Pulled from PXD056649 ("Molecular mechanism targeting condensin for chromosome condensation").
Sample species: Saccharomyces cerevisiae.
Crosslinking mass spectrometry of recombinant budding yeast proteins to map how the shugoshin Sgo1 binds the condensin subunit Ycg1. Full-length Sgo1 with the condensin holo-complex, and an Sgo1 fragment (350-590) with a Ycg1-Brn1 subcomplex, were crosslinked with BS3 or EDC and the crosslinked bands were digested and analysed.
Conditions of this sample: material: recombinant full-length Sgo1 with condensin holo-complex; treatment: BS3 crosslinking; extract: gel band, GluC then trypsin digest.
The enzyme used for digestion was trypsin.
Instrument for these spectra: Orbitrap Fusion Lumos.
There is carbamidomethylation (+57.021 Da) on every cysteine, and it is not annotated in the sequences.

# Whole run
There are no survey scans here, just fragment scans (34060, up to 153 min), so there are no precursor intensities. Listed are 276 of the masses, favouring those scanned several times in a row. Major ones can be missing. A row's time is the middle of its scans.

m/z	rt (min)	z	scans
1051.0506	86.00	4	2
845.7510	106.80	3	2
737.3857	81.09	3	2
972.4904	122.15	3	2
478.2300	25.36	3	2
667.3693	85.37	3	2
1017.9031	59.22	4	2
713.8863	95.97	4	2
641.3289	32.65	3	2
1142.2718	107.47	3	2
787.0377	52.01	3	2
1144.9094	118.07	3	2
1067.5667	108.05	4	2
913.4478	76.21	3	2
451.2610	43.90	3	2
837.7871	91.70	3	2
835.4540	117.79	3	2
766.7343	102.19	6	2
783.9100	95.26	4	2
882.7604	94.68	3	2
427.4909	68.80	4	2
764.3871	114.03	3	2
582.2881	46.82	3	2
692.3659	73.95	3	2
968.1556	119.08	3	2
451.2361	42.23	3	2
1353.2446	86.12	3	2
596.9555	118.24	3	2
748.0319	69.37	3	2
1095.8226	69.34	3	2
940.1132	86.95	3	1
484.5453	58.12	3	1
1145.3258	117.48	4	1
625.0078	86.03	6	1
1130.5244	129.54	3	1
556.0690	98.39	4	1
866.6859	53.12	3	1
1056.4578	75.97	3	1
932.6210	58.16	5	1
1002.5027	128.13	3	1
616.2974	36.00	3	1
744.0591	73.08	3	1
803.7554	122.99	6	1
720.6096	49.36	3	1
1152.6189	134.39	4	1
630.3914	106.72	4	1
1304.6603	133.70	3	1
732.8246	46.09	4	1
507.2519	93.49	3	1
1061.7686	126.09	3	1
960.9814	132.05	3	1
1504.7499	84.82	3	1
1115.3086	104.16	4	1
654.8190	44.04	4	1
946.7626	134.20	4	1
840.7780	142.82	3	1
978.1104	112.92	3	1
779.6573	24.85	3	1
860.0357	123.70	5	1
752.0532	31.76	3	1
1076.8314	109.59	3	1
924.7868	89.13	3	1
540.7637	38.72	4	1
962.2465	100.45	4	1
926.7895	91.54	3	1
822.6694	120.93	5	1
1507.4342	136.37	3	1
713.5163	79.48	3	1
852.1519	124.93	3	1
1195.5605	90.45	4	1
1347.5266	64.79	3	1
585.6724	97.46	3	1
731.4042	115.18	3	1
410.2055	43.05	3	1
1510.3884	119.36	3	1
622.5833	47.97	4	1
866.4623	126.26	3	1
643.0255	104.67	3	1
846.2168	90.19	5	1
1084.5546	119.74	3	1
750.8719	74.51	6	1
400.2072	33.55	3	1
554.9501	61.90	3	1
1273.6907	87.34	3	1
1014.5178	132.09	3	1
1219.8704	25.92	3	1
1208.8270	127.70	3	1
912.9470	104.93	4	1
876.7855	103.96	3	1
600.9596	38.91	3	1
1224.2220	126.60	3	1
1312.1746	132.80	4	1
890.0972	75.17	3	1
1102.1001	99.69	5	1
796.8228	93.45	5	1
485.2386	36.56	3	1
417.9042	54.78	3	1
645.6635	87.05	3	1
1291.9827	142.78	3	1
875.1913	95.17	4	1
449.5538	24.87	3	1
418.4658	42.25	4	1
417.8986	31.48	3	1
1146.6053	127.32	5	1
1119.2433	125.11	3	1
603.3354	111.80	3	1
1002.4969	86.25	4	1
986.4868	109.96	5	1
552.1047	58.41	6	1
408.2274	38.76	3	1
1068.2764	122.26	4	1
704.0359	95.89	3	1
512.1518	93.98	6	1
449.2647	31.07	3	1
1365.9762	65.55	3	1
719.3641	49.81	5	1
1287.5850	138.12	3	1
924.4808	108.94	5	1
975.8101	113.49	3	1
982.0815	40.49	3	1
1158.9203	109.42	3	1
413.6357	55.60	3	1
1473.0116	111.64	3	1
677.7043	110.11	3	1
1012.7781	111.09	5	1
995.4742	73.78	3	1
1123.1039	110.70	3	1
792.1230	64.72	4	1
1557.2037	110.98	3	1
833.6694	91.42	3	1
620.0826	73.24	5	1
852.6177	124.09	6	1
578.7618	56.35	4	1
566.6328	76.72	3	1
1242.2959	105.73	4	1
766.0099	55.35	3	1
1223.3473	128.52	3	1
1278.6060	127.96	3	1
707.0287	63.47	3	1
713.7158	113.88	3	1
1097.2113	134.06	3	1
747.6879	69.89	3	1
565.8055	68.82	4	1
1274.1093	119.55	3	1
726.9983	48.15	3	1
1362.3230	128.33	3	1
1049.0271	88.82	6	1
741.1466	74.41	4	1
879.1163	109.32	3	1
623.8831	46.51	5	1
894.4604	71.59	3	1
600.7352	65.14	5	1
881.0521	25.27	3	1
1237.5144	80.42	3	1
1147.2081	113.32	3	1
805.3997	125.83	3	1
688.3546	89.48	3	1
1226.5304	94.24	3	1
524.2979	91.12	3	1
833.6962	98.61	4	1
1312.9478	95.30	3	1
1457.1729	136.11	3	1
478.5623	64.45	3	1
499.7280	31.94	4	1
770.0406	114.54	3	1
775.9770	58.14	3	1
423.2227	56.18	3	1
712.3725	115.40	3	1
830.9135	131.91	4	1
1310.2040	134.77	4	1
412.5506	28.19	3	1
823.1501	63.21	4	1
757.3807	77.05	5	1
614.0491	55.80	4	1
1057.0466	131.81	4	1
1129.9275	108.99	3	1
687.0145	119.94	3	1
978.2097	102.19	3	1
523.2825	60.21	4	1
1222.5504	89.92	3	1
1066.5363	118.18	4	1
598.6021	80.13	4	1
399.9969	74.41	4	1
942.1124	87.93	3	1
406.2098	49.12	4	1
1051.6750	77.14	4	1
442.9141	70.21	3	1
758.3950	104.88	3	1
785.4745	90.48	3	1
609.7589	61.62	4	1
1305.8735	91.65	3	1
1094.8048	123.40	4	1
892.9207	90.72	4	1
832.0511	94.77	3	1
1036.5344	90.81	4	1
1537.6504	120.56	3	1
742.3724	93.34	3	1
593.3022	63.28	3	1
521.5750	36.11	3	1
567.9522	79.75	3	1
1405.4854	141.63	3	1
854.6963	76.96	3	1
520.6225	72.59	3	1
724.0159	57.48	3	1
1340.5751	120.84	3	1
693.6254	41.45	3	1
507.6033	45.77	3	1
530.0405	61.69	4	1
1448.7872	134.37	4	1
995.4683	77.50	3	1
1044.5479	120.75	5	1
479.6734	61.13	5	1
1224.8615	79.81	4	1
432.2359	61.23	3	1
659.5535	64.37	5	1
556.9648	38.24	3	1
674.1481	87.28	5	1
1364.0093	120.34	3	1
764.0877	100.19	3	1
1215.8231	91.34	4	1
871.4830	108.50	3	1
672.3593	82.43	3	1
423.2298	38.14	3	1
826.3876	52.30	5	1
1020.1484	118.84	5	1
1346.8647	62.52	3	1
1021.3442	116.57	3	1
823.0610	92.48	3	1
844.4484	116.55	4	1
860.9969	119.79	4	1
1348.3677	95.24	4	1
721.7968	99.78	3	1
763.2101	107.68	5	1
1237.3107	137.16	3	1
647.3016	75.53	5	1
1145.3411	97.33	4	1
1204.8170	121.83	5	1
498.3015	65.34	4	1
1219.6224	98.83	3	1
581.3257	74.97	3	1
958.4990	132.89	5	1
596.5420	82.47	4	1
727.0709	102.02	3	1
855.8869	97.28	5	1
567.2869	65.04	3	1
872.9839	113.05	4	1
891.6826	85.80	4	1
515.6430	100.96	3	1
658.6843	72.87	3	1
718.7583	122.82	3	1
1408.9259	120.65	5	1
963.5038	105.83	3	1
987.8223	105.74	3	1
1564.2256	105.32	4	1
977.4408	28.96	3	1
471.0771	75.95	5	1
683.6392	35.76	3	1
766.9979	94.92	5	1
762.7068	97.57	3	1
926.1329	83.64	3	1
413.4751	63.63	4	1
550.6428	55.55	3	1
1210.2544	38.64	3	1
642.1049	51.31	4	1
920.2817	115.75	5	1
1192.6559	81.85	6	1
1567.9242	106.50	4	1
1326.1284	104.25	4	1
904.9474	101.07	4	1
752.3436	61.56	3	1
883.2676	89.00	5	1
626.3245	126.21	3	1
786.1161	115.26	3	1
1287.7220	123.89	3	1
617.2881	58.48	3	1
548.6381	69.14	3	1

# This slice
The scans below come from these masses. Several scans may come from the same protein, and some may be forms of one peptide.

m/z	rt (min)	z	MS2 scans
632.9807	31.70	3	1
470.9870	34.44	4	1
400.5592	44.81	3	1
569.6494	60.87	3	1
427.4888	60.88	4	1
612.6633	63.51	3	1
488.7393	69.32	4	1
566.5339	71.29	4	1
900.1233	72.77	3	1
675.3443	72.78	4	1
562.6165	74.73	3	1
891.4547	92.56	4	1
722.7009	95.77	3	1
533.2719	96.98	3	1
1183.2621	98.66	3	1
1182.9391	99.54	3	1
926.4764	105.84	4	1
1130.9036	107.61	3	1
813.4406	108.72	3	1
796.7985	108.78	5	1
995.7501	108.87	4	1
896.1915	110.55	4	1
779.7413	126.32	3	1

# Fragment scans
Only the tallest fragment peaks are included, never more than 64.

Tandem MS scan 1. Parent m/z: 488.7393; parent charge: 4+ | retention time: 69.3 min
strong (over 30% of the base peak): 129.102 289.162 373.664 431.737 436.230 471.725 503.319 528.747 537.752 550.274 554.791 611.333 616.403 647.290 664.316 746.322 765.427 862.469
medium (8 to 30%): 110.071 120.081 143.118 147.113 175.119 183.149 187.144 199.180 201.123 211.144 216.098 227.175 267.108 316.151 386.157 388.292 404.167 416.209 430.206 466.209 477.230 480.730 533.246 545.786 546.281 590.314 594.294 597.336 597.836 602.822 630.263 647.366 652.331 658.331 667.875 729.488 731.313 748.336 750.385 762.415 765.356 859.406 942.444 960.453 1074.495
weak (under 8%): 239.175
Labelled peaks:
Imm-H 110.071
Imm-F 120.081
y1 175.119
internal TN 216.098
b2 267.108
y3 289.162
b5^2 316.151
b6^2 373.664
b3-18 386.157
b3 404.167
b7^2 430.206
y4 436.230
b8-18^2 471.725
b8^2 480.730
b9-18^2 528.747
y5-17 533.246
b9^2 537.752
y5 550.274
b10^2 594.294
y6-17 647.290
y6 664.316
b6 746.322
y7-17 748.336
y7 765.356
b7 859.406
b8-18 942.444
b8 960.453
b9 1074.495
Sequences that fit:
1. HEHLNDITNLTNNFGGR: high, 99%
Protein: Acetolactate synthase small subunit, mitochondrial (ILV6, P25605)

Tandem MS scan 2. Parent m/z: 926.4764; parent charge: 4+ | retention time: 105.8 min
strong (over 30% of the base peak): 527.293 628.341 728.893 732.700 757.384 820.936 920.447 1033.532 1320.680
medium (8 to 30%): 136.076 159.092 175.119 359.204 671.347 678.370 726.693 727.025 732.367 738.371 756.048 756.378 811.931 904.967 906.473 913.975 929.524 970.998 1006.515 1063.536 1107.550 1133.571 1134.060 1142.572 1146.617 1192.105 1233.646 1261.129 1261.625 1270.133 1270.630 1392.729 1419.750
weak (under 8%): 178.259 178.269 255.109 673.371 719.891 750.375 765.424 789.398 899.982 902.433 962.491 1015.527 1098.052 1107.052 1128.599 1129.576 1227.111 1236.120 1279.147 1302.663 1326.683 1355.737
Labelled peaks:
Imm-Y 136.076
Imm-W 159.092
y1 175.119
y3 359.204
y5 527.293
y6 628.341
b18^3 671.347
b12^2 678.370
b13-18^2 719.891
b13^2 728.893
b20^3 738.371
y7 757.384
y15^2 789.398
b15-18^2 811.931
b15^2 820.936
y8-18 902.433
b16-18^2 904.967
b16^2 913.975
y8 920.447
b8 929.524
b17-17^2 962.491
b17^2 970.998
b18^2 1006.515
y9-18 1015.527
y9 1033.532
b19^2 1063.536
b20-18^2 1098.052
b20^2 1107.052
b20^2 13C 1107.550
y10-18 1128.599
y10-17 1129.576
b21-18^2 1133.571
b21-17^2 1134.060
b21^2 1142.572
y10 1146.617
b22^2 1192.105
b23-17^2 1227.111
y11 1233.646
b24-18^2 1270.133
b24-17^2 1270.630
b24^2 1279.147
y12-18 1302.663
y12 1320.680
b25-18^2 1326.683
b12 1355.737
y13 1419.750
Sequences that fit:
1. RHATRPPLPTLDTPSWNANSAVSSIIYETPAPSR: high, 99%
Protein: Acetolactate synthase small subunit, mitochondrial (ILV6, P25605)

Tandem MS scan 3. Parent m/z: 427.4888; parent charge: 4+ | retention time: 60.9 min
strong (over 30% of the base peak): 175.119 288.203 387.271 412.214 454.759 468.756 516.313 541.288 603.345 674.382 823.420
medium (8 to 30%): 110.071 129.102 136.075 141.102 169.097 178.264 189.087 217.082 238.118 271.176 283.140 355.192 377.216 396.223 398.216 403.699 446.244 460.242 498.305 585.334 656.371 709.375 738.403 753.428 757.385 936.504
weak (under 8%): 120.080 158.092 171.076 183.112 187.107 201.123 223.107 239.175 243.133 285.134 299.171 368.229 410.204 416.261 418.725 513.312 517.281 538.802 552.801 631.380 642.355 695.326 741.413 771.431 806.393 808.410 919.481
Labelled peaks:
Imm-H 110.071
b2-18^2 120.080
internal PA-28 141.102
y1-17 158.092
internal PA 169.097
y1 175.119
internal SE-28 189.087
internal SE 217.082
y2-17 271.176
internal PAN 283.140
internal FH 285.134
y2 288.203
internal ANL 299.171
b6^2 355.192
y7-18^2 377.216
y3 387.271
internal PANL 396.223
b7-17^2 403.699
b7^2 412.214
b8-17^2 460.242
b8^2 468.756
y4-18 498.305
y4 516.313
b9^2 517.281
b4 541.288
b10^2 552.801
y5-18 585.334
y5 603.345
y6-18 656.371
y6 674.382
b6 709.375
y7-18 753.428
y7 771.431
b7-17 806.393
b7 823.420
b8-17 919.481
b8 936.504
Sequences that fit:
1. KQFHPANLPASEVLR: high, 99%
Protein: Acetolactate synthase small subunit, mitochondrial (ILV6, P25605)

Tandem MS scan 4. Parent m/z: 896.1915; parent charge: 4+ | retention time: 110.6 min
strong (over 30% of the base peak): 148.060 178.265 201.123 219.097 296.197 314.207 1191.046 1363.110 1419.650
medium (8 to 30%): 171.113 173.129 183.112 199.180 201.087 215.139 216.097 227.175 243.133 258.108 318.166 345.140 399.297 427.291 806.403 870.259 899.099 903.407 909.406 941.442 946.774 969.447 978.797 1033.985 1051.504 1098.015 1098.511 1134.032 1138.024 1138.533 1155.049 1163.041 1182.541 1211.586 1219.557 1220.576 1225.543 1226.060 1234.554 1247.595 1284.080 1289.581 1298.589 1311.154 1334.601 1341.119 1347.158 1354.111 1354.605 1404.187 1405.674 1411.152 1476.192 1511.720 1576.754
Labelled peaks:
y1 148.060
a2 173.129
b2-18 183.112
y2-18 201.087
b2 201.123
y2 219.097
internal AAD 258.108
b3-18 296.197
b3 314.207
y3 318.166
internal SQE 345.140
a4 399.297
b4 427.291
b24^2 1311.154
b26^2 1404.187
b28^2 1511.720
Sequences that fit:
1. ISLLGTEYFEDLLLHHHTSTNAGAADSQELVAE: fairly high, 90%
Protein: Acetolactate synthase small subunit, mitochondrial (ILV6, P25605)

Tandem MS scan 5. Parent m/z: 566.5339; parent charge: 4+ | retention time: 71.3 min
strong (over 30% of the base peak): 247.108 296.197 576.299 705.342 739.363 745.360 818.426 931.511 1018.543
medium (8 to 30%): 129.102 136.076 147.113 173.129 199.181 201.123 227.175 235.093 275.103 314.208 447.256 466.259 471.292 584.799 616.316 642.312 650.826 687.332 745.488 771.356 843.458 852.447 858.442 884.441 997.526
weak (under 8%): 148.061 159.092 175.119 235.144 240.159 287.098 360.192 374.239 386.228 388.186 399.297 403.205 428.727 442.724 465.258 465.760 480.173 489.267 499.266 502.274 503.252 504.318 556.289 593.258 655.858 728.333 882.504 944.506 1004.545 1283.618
Labelled peaks:
y1-18 129.102
Imm-Y 136.076
y1 147.113
a2 235.144
internal GGGD 287.098
y3 374.239
b7^2 442.724
internal YSDN 480.173
y4 489.267
b8^2 499.266
b10^2 556.289
y5 576.299
b11^2 584.799
b12^2 642.312
y6 739.363
b6 771.356
y7 852.447
b7 884.441
b8 997.526
b12 1283.618
Sequences that fit:
1. YVHYHAILGGGDQIYSDNIK: high, 99%
Protein: Uncharacterized protein YGR266W (YGR266W, P53326)

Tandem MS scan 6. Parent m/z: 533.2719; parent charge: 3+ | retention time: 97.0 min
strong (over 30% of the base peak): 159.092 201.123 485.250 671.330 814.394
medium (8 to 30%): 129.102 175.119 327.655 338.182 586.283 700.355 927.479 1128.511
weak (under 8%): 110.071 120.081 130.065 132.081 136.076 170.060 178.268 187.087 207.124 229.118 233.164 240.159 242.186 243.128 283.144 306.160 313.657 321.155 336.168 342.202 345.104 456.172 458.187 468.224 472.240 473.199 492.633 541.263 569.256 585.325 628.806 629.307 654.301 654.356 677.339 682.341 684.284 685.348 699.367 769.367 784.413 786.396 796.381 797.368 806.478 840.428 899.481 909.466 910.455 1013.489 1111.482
Labelled peaks:
Imm-F 120.081
Imm-Y 136.076
Imm-W 159.092
y1 175.119
a2 201.123
b2 229.118
internal LK 242.186
y3^2 243.128
y2-17 321.155
y4-17^2 327.655
y4^2 336.168
y2 338.182
b3 342.202
internal DDN 345.104
internal DDNI 458.187
y3-17 468.224
internal LKDD 472.240
internal KDDN 473.199
y3 485.250
b5 585.325
y9^2 628.806
y9^2 13C 629.307
y4-17 654.301
y4 671.330
b6-18 682.341
y10^2 685.348
b6 700.355
y5 784.413
a7 786.396
b7-18 796.381
b7-17 797.368
b7 814.394
a8 899.481
b8-18 909.466
b8-17 910.455
b8 927.479
y7 1013.489
y8-17 1111.482
y8 1128.511
Sequences that fit:
1. DILKDDNIWFYR: high, 99%
Protein: Uncharacterized protein YGR266W (YGR266W, P53326)

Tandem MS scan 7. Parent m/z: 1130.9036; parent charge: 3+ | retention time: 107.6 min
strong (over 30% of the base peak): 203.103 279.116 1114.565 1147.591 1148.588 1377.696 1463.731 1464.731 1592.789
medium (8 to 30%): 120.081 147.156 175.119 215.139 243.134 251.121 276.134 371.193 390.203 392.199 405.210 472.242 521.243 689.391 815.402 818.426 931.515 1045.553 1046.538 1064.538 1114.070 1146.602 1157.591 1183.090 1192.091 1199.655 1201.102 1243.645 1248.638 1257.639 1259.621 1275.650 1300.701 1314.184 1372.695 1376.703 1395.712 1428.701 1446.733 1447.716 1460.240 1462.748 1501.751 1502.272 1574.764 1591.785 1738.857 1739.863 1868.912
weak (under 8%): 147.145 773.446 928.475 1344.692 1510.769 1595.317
Labelled peaks:
y2 203.103
y4 371.193
y5 472.242
b7 773.446
b17^2 928.475
b20^2 1064.538
b21^2 1114.070
b21^2 13C 1114.565
b22-18^2 1148.588
b22^2 1157.591
b23-18^2 1192.091
b11 1199.655
b23^2 1201.102
b24-18^2 1248.638
b24^2 1257.639
b12 1300.701
b25^2 1314.184
b26^2 1395.712
b27^2 1460.240
b28-18^2 1501.751
b28-17^2 1502.272
b28^2 1510.769
y30^2 1591.785
Sequences that fit:
1. HATRPPLPTLDTPSWNANSAVSSIIYETPAPS: fairly high, 90%
Protein: Acetolactate synthase small subunit, mitochondrial (ILV6, P25605)

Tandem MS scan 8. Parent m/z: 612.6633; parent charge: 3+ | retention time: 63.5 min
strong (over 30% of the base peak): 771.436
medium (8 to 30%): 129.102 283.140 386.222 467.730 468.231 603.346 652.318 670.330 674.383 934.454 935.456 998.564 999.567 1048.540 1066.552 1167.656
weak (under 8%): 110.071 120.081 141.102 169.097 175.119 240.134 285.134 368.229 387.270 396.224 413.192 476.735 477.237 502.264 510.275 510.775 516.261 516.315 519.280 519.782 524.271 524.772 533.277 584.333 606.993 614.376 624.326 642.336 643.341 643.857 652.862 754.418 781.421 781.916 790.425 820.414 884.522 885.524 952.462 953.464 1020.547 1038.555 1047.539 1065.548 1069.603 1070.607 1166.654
Relative to scan 3, the neutral mass is about 129.04 Da heavier. Recurring here: scan 3's y1, y3, y4, y5, y6 and y7. Shifted by that mass, divided by the ion's charge: scan 3's b4 to 670.330 (b5 here), b7 to 952.462 (b8 here), b7^2 to 476.735 (b8^2 here), b8 to 1065.548 (b9 here).
Labelled peaks:
Imm-H 110.071
Imm-F 120.081
internal PA-28 141.102
internal PA 169.097
y1 175.119
b2-18 240.134
internal PAN 283.140
internal FH 285.134
y7^2 386.222
y3 387.270
internal PANL 396.224
internal QFH 413.192
b8-18^2 467.730
b8^2 476.735
y4 516.315
b9-18^2 524.271
b4 533.277
y5 603.346
precursor-17^3 606.993
a5 642.336
b5-18 652.318
b5 670.330
y6 674.383
y7 771.436
b7-18 820.414
y8 884.522
b8-18 934.454
b8 952.462
b8 13C 953.464
y9 998.564
y9 13C 999.567
b9-18 1047.539
b9 1065.548
y10 1069.603
y11 1166.654
Sequences that fit:
1. EKQFHPANLPASEVLR: high, 99%
Protein: Acetolactate synthase small subunit, mitochondrial (ILV6, P25605)

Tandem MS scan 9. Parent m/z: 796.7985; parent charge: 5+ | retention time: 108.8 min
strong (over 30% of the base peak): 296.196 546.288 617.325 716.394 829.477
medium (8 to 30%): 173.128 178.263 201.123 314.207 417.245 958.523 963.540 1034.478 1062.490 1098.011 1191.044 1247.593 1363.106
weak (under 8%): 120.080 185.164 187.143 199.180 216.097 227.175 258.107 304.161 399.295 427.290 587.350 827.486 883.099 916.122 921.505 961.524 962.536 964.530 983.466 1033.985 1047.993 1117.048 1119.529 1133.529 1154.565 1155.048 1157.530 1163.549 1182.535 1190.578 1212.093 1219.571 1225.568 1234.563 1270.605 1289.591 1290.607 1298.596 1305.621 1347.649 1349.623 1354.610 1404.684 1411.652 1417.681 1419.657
Relative to scan 4, this peptide measures about 398.22 Da heavier. Shared peaks include scan 4's b2, b3 and b4. Moved by the same mass: scan 4's y1 to 546.288 (y4 here), y2 to 617.325 (y5 here), y3 to 716.394 (y6 here).
Labelled peaks:
Imm-F 120.080
a2 173.128
internal LL-28 199.180
b2 201.123
internal TN 216.097
internal LL 227.175
internal QE 258.107
b3-18 296.196
y2 304.161
b3 314.207
a4 399.295
y3 417.245
b4 427.290
y4 546.288
y5 617.325
y6 716.394
y7 829.477
y8 958.523
Sequences that fit:
1. ISLLGTEYFEDLLLHHHTSTNAGAADSQELVAEIRE: fairly high, 90%
Protein: Acetolactate synthase small subunit, mitochondrial (ILV6, P25605)

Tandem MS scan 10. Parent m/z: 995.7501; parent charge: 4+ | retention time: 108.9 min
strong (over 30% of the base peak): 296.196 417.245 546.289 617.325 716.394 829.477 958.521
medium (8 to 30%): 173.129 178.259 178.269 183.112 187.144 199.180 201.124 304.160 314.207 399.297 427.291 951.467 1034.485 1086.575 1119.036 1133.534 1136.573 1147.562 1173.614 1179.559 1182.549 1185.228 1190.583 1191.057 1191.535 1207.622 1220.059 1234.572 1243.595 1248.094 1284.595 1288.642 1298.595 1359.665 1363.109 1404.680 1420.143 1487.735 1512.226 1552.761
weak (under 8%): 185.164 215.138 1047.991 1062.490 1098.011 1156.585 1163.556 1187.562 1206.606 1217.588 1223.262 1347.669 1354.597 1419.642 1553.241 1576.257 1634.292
Same neutral mass as scan 9, at another charge and at about the same time. Recurring here: scan 9's b4, y2, y3, y4, y5, y6, y7 and y8.
Labelled peaks:
a2 173.129
b2-18 183.112
b2 201.124
b3-18 296.196
y2 304.160
b3 314.207
a4 399.297
y3 417.245
b4 427.291
y4 546.289
y5 617.325
y6 716.394
y7 829.477
y8 958.521
y9 1086.575
y10-17 1156.585
y10 1173.614
y32^3 1185.228
y23^2 1243.595
y11 1288.642
y25-18^2 1347.669
y12 1359.665
y14 1487.735
b29^2 1576.257
Sequences that fit:
1. ISLLGTEYFEDLLLHHHTSTNAGAADSQELVAEIRE: fairly high, 90%
Protein: Acetolactate synthase small subunit, mitochondrial (ILV6, P25605)

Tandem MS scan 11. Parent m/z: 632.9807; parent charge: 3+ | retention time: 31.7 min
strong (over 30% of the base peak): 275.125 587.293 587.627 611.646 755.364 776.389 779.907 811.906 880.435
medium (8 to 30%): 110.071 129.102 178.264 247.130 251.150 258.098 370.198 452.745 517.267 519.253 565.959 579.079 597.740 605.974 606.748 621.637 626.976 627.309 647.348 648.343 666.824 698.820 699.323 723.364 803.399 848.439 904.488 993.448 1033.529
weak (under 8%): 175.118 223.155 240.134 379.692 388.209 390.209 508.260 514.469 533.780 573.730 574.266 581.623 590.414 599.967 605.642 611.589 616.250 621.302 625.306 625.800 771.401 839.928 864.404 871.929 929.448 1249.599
Labelled peaks:
Imm-H 110.071
y1 175.118
a2 247.130
b4^2 251.150
b2 275.125
b3-18 370.198
y6-18^2 379.692
b3 388.209
y3 390.209
y7^2 452.745
y8-18^2 508.260
y8^2 517.267
y4 519.253
y14^3 587.293
y14^3 13C 587.627
precursor-64^3 611.646
y10^2 625.306
b10^2 625.800
precursor-18^3 626.976
precursor-17^3 627.309
y5 647.348
y11-64^2 666.824
y11^2 698.820
y11^2 13C 699.323
y12-64^2 723.364
y12^2 755.364
y6 776.389
y13-64^2 779.907
y13-17^2 803.399
y13^2 811.906
y14-64^2 848.439
b7 864.404
y14-17^2 871.929
y14^2 880.435
y7 904.488
b8-64 929.448
b8 993.448
y8 1033.529
y10 1249.599
Sequences that fit:
1. HHLIM[Oxidation]SEEKEKENTR: high, 99%
Protein: Uncharacterized protein YGR266W (YGR266W, P53326)

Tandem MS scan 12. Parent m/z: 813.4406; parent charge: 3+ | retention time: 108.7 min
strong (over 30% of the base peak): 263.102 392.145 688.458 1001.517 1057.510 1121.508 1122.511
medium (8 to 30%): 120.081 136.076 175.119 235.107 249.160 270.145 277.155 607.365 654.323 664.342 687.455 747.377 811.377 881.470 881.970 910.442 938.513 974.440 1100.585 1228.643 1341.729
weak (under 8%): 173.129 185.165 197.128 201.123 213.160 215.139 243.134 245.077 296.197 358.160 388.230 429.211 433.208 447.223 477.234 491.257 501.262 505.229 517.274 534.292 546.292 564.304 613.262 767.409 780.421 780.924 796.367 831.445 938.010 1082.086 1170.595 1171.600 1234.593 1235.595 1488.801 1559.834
Labelled peaks:
Imm-F 120.081
Imm-Y 136.076
y1 175.119
a2 249.160
b2 277.155
b4-18 447.223
y4 491.257
y8^2 501.262
b5-18 546.292
b5 564.304
y5 654.323
y6 767.409
y13^2 780.421
y13^2 13C 780.924
y15^2 881.470
y15^2 13C 881.970
y16^2 938.010
y16^2 13C 938.513
y8 1001.517
y9 1100.585
y10 1228.643
y11 1341.729
y12 1488.801
y13 1559.834
Sequences that fit:
1. IYSTVITTAFLQVPHLYTTNR: high, 99%
Protein: KH domain-containing protein YLL032C (YLL032C, Q07834)

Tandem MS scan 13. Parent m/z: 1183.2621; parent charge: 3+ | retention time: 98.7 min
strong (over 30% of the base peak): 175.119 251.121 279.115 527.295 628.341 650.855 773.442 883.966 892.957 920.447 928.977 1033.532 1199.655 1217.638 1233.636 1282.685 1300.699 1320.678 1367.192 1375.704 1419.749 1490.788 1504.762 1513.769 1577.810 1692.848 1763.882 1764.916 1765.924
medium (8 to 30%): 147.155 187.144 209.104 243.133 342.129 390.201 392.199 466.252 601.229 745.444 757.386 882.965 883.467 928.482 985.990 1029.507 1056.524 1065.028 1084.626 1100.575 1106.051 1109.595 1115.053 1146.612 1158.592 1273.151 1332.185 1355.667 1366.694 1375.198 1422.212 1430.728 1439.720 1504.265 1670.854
Compared with scan 2, this peptide measures about 155.11 Da lighter. Shared peaks include that scan's y5, y6, y7, y8, y9, y10, y12 and y13. Moved by the same mass, divided by the ion's charge: that scan's b19^2 to 985.990 (b18^2 here), b20^2 to 1029.507 (b19^2 here), b21^2 to 1065.028 (b20^2 here).
Labelled peaks:
y1 175.119
b2 209.104
b4 466.252
y5 527.295
y6 628.341
b12^2 650.855
a7 745.444
y7 757.386
b7 773.442
b16^2 892.957
y8 920.447
b17^2 928.482
b17^2 13C 928.977
b18^2 985.990
b19^2 1029.507
y9 1033.532
b20^2 1065.028
b10 1084.626
b21-17^2 1106.051
y10 1146.612
b11 1199.655
b12-18 1282.685
b12 1300.699
y12 1320.678
y13 1419.749
y14 1490.788
y15 1577.810
b15 1670.854
y16 1692.848
y17 1763.882
Sequences that fit:
1. HATRPPLPTLDTPSWNAN[Deamidated]SAVSSIIYETPAPSR: high, 98%
Protein: Acetolactate synthase small subunit, mitochondrial (ILV6, P25605)

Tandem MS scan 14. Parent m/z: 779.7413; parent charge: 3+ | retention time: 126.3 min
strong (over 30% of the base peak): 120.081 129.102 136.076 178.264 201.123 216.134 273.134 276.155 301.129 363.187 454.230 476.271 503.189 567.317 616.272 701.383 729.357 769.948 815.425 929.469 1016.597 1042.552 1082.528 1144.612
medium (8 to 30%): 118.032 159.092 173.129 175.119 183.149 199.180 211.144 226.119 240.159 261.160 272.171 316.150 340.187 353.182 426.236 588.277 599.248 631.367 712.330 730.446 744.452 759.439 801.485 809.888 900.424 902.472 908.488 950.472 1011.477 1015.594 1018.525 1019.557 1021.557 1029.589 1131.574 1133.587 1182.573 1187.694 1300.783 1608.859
Labelled peaks:
Imm-W 159.092
a2 273.134
y2 276.155
b2 301.129
internal SDI 316.150
internal PIE 340.187
y3 363.187
internal PQLS 426.236
internal PIEN 454.230
y4 476.271
b4 503.189
internal PIENL 567.317
a5 588.277
b5-17 599.248
b5 616.272
y6 701.383
b6-17 712.330
b6 729.357
y7 815.425
y8 929.469
y9 1042.552
b10 1182.573
y14 1608.859
Sequences that fit:
1. NWSDIIPIENLLNNPQLSKE: high, 99%
Protein: Uncharacterized protein YGR266W (YGR266W, P53326)

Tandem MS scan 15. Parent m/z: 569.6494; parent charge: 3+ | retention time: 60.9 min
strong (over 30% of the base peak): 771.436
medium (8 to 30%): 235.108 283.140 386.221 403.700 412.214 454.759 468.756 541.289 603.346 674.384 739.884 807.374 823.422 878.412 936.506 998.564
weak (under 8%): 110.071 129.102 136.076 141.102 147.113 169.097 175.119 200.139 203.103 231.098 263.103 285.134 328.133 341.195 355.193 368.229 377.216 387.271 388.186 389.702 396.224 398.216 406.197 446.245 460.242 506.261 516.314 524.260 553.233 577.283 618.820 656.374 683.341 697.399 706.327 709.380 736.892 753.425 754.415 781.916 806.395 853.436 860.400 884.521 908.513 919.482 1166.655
Same neutral mass as scan 3, in a different charge state and at about the same time. The peaks in common include that scan's b8, b8^2, y1, y3, y4, y5, y6 and y7.
Labelled peaks:
Imm-H 110.071
internal PA-28 141.102
internal PA 169.097
y1 175.119
internal PAN 283.140
internal FH 285.134
b6^2 355.193
y7-18^2 377.216
y7^2 386.221
y3 387.271
internal PANL 396.224
b7-17^2 403.700
b7^2 412.214
b8-17^2 460.242
b8^2 468.756
y4 516.314
b4-17 524.260
b4 541.289
y5 603.346
y6-18 656.374
y6 674.384
b6 709.380
y7-18 753.425
y7-17 754.415
y7 771.436
b7-17 806.395
b7 823.422
y8 884.521
a8 908.513
b8-17 919.482
b8 936.506
y9 998.564
y11 1166.655
Sequences that fit:
1. KQFHPANLPASEVLR: high, 99%
Protein: Acetolactate synthase small subunit, mitochondrial (ILV6, P25605)

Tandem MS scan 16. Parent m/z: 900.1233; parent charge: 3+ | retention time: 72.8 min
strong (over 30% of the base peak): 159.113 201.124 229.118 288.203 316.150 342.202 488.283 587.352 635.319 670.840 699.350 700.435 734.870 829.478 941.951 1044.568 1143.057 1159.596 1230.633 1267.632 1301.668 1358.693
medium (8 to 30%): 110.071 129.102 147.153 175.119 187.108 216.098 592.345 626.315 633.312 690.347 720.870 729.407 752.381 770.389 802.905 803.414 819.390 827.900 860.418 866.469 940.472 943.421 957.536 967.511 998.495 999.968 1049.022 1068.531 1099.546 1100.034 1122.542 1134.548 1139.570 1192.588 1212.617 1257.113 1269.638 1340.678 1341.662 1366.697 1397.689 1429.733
Labelled peaks:
Imm-H 110.071
y1 175.119
a2 201.124
internal TN 216.098
b2 229.118
y2 288.203
b3 342.202
y4 488.283
y5 587.352
b5 592.345
b11-18^2 626.315
b11^2 635.319
b12^2 670.840
b13-18^2 690.347
b13^2 699.350
y6 700.435
b6 729.407
b14^2 734.870
b15^2 770.389
b16-17^2 819.390
b16^2 827.900
y7 829.478
b7 866.469
y8 957.536
b8 967.511
b19^2 999.968
y9 1044.568
y21^2 1122.542
y10 1159.596
y11-18 1212.617
y11 1230.633
b11 1269.638
y12 1301.668
b12 1340.678
y13-17 1341.662
y13 1358.693
b13 1397.689
y14 1429.733
Sequences that fit:
1. DLLLHHHTSTNAGAADSQELVAEIR: high, 99%
Protein: Acetolactate synthase small subunit, mitochondrial (ILV6, P25605)

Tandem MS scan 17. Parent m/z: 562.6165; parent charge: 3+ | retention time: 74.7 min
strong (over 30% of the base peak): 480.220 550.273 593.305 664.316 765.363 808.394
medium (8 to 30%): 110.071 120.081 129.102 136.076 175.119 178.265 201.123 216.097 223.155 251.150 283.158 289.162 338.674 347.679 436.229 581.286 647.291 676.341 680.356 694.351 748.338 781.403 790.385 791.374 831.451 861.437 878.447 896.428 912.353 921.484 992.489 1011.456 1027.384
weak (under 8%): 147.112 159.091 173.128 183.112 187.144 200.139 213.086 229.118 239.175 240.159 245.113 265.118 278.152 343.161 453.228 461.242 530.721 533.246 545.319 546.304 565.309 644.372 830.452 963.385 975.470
Compared with scan 1, the neutral mass is about 266.10 Da lighter. The peaks in common include scan 1's y1, y3, y4, y5, y6 and y7. Moved by the same mass, divided by the ion's charge: that scan's b6 to 480.220 (b4 here), b7 to 593.305 (b5 here), b8 to 694.351 (b6 here), b8^2 to 347.679 (b6^2 here), b9 to 808.394 (b7 here).
Labelled peaks:
Imm-H 110.071
Imm-F 120.081
y1 175.119
internal DI-28 201.123
internal TN 216.097
a2 223.155
internal DI 229.118
b2 251.150
y3 289.162
b6-18^2 338.674
internal LND 343.161
b6^2 347.679
y4 436.229
b8^2 461.242
b4 480.220
y5-17 533.246
y5 550.273
a5 565.309
b5 593.305
y6-17 647.291
y6 664.316
b6-18 676.341
b6 694.351
y7-17 748.338
y7 765.363
b7-18 790.385
b7-17 791.374
b7 808.394
y8 878.447
b8 921.484
y9-17 975.470
y9 992.489
Sequences that fit:
1. HLNDITNLTNNFGGR: high, 99%
Protein: Acetolactate synthase small subunit, mitochondrial (ILV6, P25605)

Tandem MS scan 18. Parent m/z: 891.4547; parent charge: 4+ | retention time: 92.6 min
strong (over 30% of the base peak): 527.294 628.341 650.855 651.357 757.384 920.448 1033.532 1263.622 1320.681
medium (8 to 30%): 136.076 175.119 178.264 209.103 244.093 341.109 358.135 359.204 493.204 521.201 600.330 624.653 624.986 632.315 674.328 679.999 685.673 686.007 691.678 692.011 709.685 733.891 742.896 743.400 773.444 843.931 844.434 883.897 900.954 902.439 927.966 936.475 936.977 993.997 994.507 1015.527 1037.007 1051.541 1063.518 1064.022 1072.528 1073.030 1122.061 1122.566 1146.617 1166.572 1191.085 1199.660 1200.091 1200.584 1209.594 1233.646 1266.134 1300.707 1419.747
Relative to scan 13, this peptide measures about 15.03 Da heavier. The peaks in common include that scan's y5, y6, y7, y8, y9, y10, y12 and y13. Moved by the same mass, divided by the ion's charge: scan 13's b19^2 to 1037.007, b20^2 to 1072.528.
Labelled peaks:
Imm-Y 136.076
y1 175.119
b2 209.103
y3 359.204
y5 527.294
b11^2 600.330
b17^3 624.653
b17^3 13C 624.986
y6 628.341
b12^2 650.855
b12^2 13C 651.357
b19^3 691.678
b19^3 13C 692.011
b14-18^2 733.891
b14^2 742.896
b14^2 13C 743.400
y7 757.384
b7 773.444
b15^2 843.931
b15^2 13C 844.434
b16^2 900.954
y8-18 902.439
y8 920.448
b17-17^2 927.966
b17^2 936.475
b17^2 13C 936.977
y9-18 1015.527
y9 1033.532
b19^2 1037.007
b20-18^2 1063.518
b20-17^2 1064.022
b20^2 1072.528
b20^2 13C 1073.030
b21^2 1122.061
b21^2 13C 1122.566
y10 1146.617
b11 1199.660
b23-18^2 1200.091
b23-17^2 1200.584
y11 1233.646
b12 1300.707
y12 1320.681
y13 1419.747
Sequences that fit:
1. HATRPPLPTLDTPSW[Oxidation]NANSAVSSIIYETPAPSR: fairly high, 90%
Protein: Acetolactate synthase small subunit, mitochondrial (ILV6, P25605)

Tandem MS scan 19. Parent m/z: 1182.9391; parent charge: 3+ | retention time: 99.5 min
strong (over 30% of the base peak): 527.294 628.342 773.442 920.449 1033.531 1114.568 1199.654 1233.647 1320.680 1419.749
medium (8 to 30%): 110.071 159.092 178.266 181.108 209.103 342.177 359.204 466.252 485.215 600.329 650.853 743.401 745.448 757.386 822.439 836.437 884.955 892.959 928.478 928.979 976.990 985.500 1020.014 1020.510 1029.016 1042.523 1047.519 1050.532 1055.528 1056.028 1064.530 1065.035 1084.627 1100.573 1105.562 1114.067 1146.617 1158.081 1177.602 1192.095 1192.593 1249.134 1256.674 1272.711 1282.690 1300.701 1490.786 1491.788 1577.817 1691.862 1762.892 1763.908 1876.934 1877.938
Relative to scan 13, the neutral mass is about 0.97 Da lighter. The peaks in common include that scan's y7, y8, y9, y10, y12, y13, y14 and y15. Moved by the same mass, divided by the ion's charge: that scan's b18^2 to 985.500, b19^2 to 1029.016, b20^2 to 1064.530, y16 to 1691.862, y17 to 1762.892.
Labelled peaks:
Imm-H 110.071
Imm-W 159.092
a2 181.108
b2 209.103
y3-17 342.177
y3 359.204
b4 466.252
internal PSWN 485.215
y5 527.294
b11^2 600.329
y6 628.342
b12^2 650.853
a7 745.448
y7 757.386
b7 773.442
b16^2 892.959
y8 920.449
b17^2 928.478
b17^2 13C 928.979
b18-17^2 976.990
b18^2 985.500
b19-18^2 1020.014
b19-17^2 1020.510
b19^2 1029.016
y9 1033.531
b20-18^2 1055.528
b20-17^2 1056.028
b20^2 1064.530
b20^2 13C 1065.035
b10 1084.627
b21-17^2 1105.562
b21^2 1114.067
b21^2 13C 1114.568
y10 1146.617
b23-18^2 1192.095
b23-17^2 1192.593
b11 1199.654
y11 1233.647
b24-17^2 1249.134
a12 1272.711
b12-18 1282.690
b12 1300.701
y12 1320.680
y13 1419.749
y14 1490.786
y14 13C 1491.788
y15 1577.817
y16 1691.862
y17 1762.892
y17 13C 1763.908
y18 1876.934
y18 13C 1877.938
Sequences that fit:
1. HATRPPLPTLDTPSWNANSAVSSIIYETPAPSR: high, 99%
Protein: Acetolactate synthase small subunit, mitochondrial (ILV6, P25605)

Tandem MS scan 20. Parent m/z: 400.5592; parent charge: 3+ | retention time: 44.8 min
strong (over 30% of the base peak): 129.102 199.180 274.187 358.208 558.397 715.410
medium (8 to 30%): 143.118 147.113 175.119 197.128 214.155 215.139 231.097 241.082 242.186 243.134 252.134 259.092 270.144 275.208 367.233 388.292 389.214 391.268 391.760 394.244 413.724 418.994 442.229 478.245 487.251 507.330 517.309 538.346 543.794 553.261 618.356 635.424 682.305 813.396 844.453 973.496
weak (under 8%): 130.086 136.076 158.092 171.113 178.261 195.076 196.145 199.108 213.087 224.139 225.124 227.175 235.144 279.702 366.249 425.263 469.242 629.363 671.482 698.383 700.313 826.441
Labelled peaks:
y1-17 158.092
internal PT-28 171.113
y1 175.119
internal PT 199.108
a2 199.180
internal IE-28 215.139
internal IE-18 225.124
b2 227.175
internal EE-28 231.097
internal EE-18 241.082
internal IE 243.134
internal EE 259.092
y2 274.187
y6^2 358.208
y3 389.214
y7-18^2 413.724
internal PTKD 442.229
y8-18^2 478.245
y8^2 487.251
y4 517.309
y9^2 543.794
y5 618.356
y6-17 698.383
y6 715.410
y7-18 826.441
y7 844.453
y8 973.496
Sequences that fit:
1. IIEEPTKDVR: high, 99%
Protein: Uncharacterized protein YGR266W (YGR266W, P53326)

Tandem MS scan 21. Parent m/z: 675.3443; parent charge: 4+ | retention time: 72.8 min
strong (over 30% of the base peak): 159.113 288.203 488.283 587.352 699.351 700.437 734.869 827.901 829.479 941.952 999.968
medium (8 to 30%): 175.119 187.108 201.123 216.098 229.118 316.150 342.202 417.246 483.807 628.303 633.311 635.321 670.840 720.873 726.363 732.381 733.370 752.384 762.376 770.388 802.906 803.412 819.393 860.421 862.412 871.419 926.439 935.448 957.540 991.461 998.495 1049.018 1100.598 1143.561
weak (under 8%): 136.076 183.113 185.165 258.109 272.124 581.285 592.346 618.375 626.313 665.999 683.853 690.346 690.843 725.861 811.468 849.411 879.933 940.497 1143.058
Same neutral mass as scan 16, in a different charge state and at about the same time. The peaks in common include scan 16's b19^2, y1, y2, y4, y5, y6, y7 and y8.
Labelled peaks:
y1 175.119
a2 201.123
internal TN 216.098
b2 229.118
internal QE 258.109
y2 288.203
b3 342.202
y3 417.246
y4 488.283
b17^3 581.285
y5 587.352
b5 592.346
b11-18^2 626.313
b11^2 635.321
b12^2 670.840
b13-18^2 690.346
b13-17^2 690.843
b13^2 699.351
y6 700.437
b14-18^2 725.861
b14-17^2 726.363
b14^2 734.869
b15^2 770.388
y7-18 811.468
b16-17^2 819.393
b16^2 827.901
y7 829.479
b17-18^2 862.412
b17^2 871.419
b18-18^2 926.439
b18^2 935.448
y8 957.540
b19-17^2 991.461
b19^2 999.968
Sequences that fit:
1. DLLLHHHTSTNAGAADSQELVAEIR: high, 99%
Protein: Acetolactate synthase small subunit, mitochondrial (ILV6, P25605)

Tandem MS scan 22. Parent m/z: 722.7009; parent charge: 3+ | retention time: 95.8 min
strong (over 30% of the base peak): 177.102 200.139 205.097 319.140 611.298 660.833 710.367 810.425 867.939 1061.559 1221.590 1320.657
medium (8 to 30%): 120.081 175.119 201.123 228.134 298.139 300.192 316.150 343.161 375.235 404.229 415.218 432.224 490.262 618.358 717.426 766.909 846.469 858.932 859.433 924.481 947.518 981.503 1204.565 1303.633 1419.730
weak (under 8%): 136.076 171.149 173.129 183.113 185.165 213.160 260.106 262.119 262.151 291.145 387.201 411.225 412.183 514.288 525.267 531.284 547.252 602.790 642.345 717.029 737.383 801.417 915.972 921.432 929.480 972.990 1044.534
Labelled peaks:
Imm-F 120.081
internal SL-28 173.129
y1 175.119
a2 177.102
internal SL-18 183.113
internal LV-28 185.165
internal NI-28 200.139
internal SL 201.123
b2 205.097
internal LV 213.160
internal NI 228.134
internal VC 260.106
internal FN 262.119
y2 262.151
a3 291.145
internal IDS-18 298.139
internal SLV 300.192
internal IDS 316.150
b3 319.140
internal NID 343.161
y3 375.235
a4 404.229
internal DSLV 415.218
b4 432.224
y4 490.262
y9^2 531.284
b5 547.252
y10-17^2 602.790
y10^2 611.298
y5 618.358
y11^2 660.833
y12^2 710.367
precursor-17^3 717.029
y6 717.426
y13^2 766.909
y14-18^2 801.417
y14^2 810.425
y7 846.469
y15-18^2 858.932
y15-17^2 859.433
y15^2 867.939
y16-17^2 915.972
y16^2 924.481
y8 947.518
y17-17^2 972.990
y17^2 981.503
y9-17 1044.534
y9 1061.559
y10-17 1204.565
y10 1221.590
y11-17 1303.633
y11 1320.657
y12 1419.730
Sequences that fit:
1. GFNIDSLVVCNTEVKDLSR: high, 99%
Protein: Acetolactate synthase small subunit, mitochondrial (ILV6, P25605)

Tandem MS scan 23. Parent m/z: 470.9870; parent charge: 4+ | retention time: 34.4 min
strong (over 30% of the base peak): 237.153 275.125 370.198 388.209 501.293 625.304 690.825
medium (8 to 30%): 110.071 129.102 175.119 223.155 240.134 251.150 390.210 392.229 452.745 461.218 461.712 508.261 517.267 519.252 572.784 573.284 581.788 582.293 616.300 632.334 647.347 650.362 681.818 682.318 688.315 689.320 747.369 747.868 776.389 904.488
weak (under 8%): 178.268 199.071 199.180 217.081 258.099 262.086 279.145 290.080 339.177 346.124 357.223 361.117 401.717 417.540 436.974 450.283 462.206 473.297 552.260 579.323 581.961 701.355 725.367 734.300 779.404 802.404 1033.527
Against scan 11, this peptide measures about 16.00 Da lighter. Recurring here: that scan's y4, y5, y6, y7, y7^2, y8, y8^2 and y10^2. Shifted by that mass, divided by the ion's charge: that scan's y11^2 to 690.825, y12^2 to 747.369, y14^3 to 581.961.
Labelled peaks:
Imm-H 110.071
y1 175.119
internal SE-18 199.071
internal SE 217.081
b4^2 251.150
b2 275.125
internal SEE 346.124
b3-18 370.198
b3 388.209
y3 390.210
y7^2 452.745
a4 473.297
b4 501.293
y8-18^2 508.261
y8^2 517.267
y4 519.252
y9-18^2 572.784
y9-18^2 13C 573.284
y9^2 581.788
y14^3 581.961
y9^2 13C 582.293
y10-18^2 616.300
y10^2 625.304
b5 632.334
y5 647.347
y11-18^2 681.818
y11-17^2 682.318
y11^2 690.825
b6-18 701.355
y12^2 747.369
y12^2 13C 747.868
y6 776.389
y7 904.488
y8 1033.527
Sequences that fit:
1. HHLIMSEEKEKENTR: high, 99%
Protein: Uncharacterized protein YGR266W (YGR266W, P53326)

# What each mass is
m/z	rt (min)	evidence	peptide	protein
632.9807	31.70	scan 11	HHLIM[Oxidation]SEEKEKENTR	YGR266W
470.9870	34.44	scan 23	HHLIMSEEKEKENTR	YGR266W
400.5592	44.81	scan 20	IIEEPTKDVR	YGR266W
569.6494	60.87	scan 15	KQFHPANLPASEVLR	ILV6
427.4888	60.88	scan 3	KQFHPANLPASEVLR	ILV6
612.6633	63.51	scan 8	EKQFHPANLPASEVLR	ILV6
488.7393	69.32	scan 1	HEHLNDITNLTNNFGGR	ILV6
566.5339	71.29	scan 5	YVHYHAILGGGDQIYSDNIK	YGR266W
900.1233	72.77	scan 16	DLLLHHHTSTNAGAADSQELVAEIR	ILV6
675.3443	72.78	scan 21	DLLLHHHTSTNAGAADSQELVAEIR	ILV6
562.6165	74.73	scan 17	HLNDITNLTNNFGGR	ILV6
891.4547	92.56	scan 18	HATRPPLPTLDTPSW[Oxidation]NANSAVSSIIYETPAPSR	ILV6
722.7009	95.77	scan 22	GFNIDSLVVCNTEVKDLSR	ILV6
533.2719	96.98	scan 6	DILKDDNIWFYR	YGR266W
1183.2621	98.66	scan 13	HATRPPLPTLDTPSWNAN[Deamidated]SAVSSIIYETPAPSR	ILV6
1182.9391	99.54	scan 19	HATRPPLPTLDTPSWNANSAVSSIIYETPAPSR	ILV6
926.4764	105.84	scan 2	RHATRPPLPTLDTPSWNANSAVSSIIYETPAPSR	ILV6
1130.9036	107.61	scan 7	HATRPPLPTLDTPSWNANSAVSSIIYETPAPS	ILV6
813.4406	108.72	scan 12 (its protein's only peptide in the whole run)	IYSTVITTAFLQVPHLYTTNR	YLL032C (rests on one peptide)
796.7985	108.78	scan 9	ISLLGTEYFEDLLLHHHTSTNAGAADSQELVAEIRE	ILV6
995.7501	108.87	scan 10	ISLLGTEYFEDLLLHHHTSTNAGAADSQELVAEIRE	ILV6
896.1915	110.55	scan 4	ISLLGTEYFEDLLLHHHTSTNAGAADSQELVAE	ILV6
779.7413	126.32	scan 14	NWSDIIPIENLLNNPQLSKE	YGR266W

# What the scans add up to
- Scans 1, 2, 3, 4, 7, 8, 9, 10, 13, 15, 16, 17, 18, 19, 21 and 22: 11 peptides of Acetolactate synthase small subunit, mitochondrial (ILV6, P25605). These scans cover residues 39-72, 102-120, 166-216 and 219-235 of its 309 residues.
- Scans 5, 6, 11, 14, 20 and 23: 5 peptides of Uncharacterized protein YGR266W (YGR266W, P53326). These scans cover residues 102-113, 183-202, 510-534 and 598-617 of its 701 residues.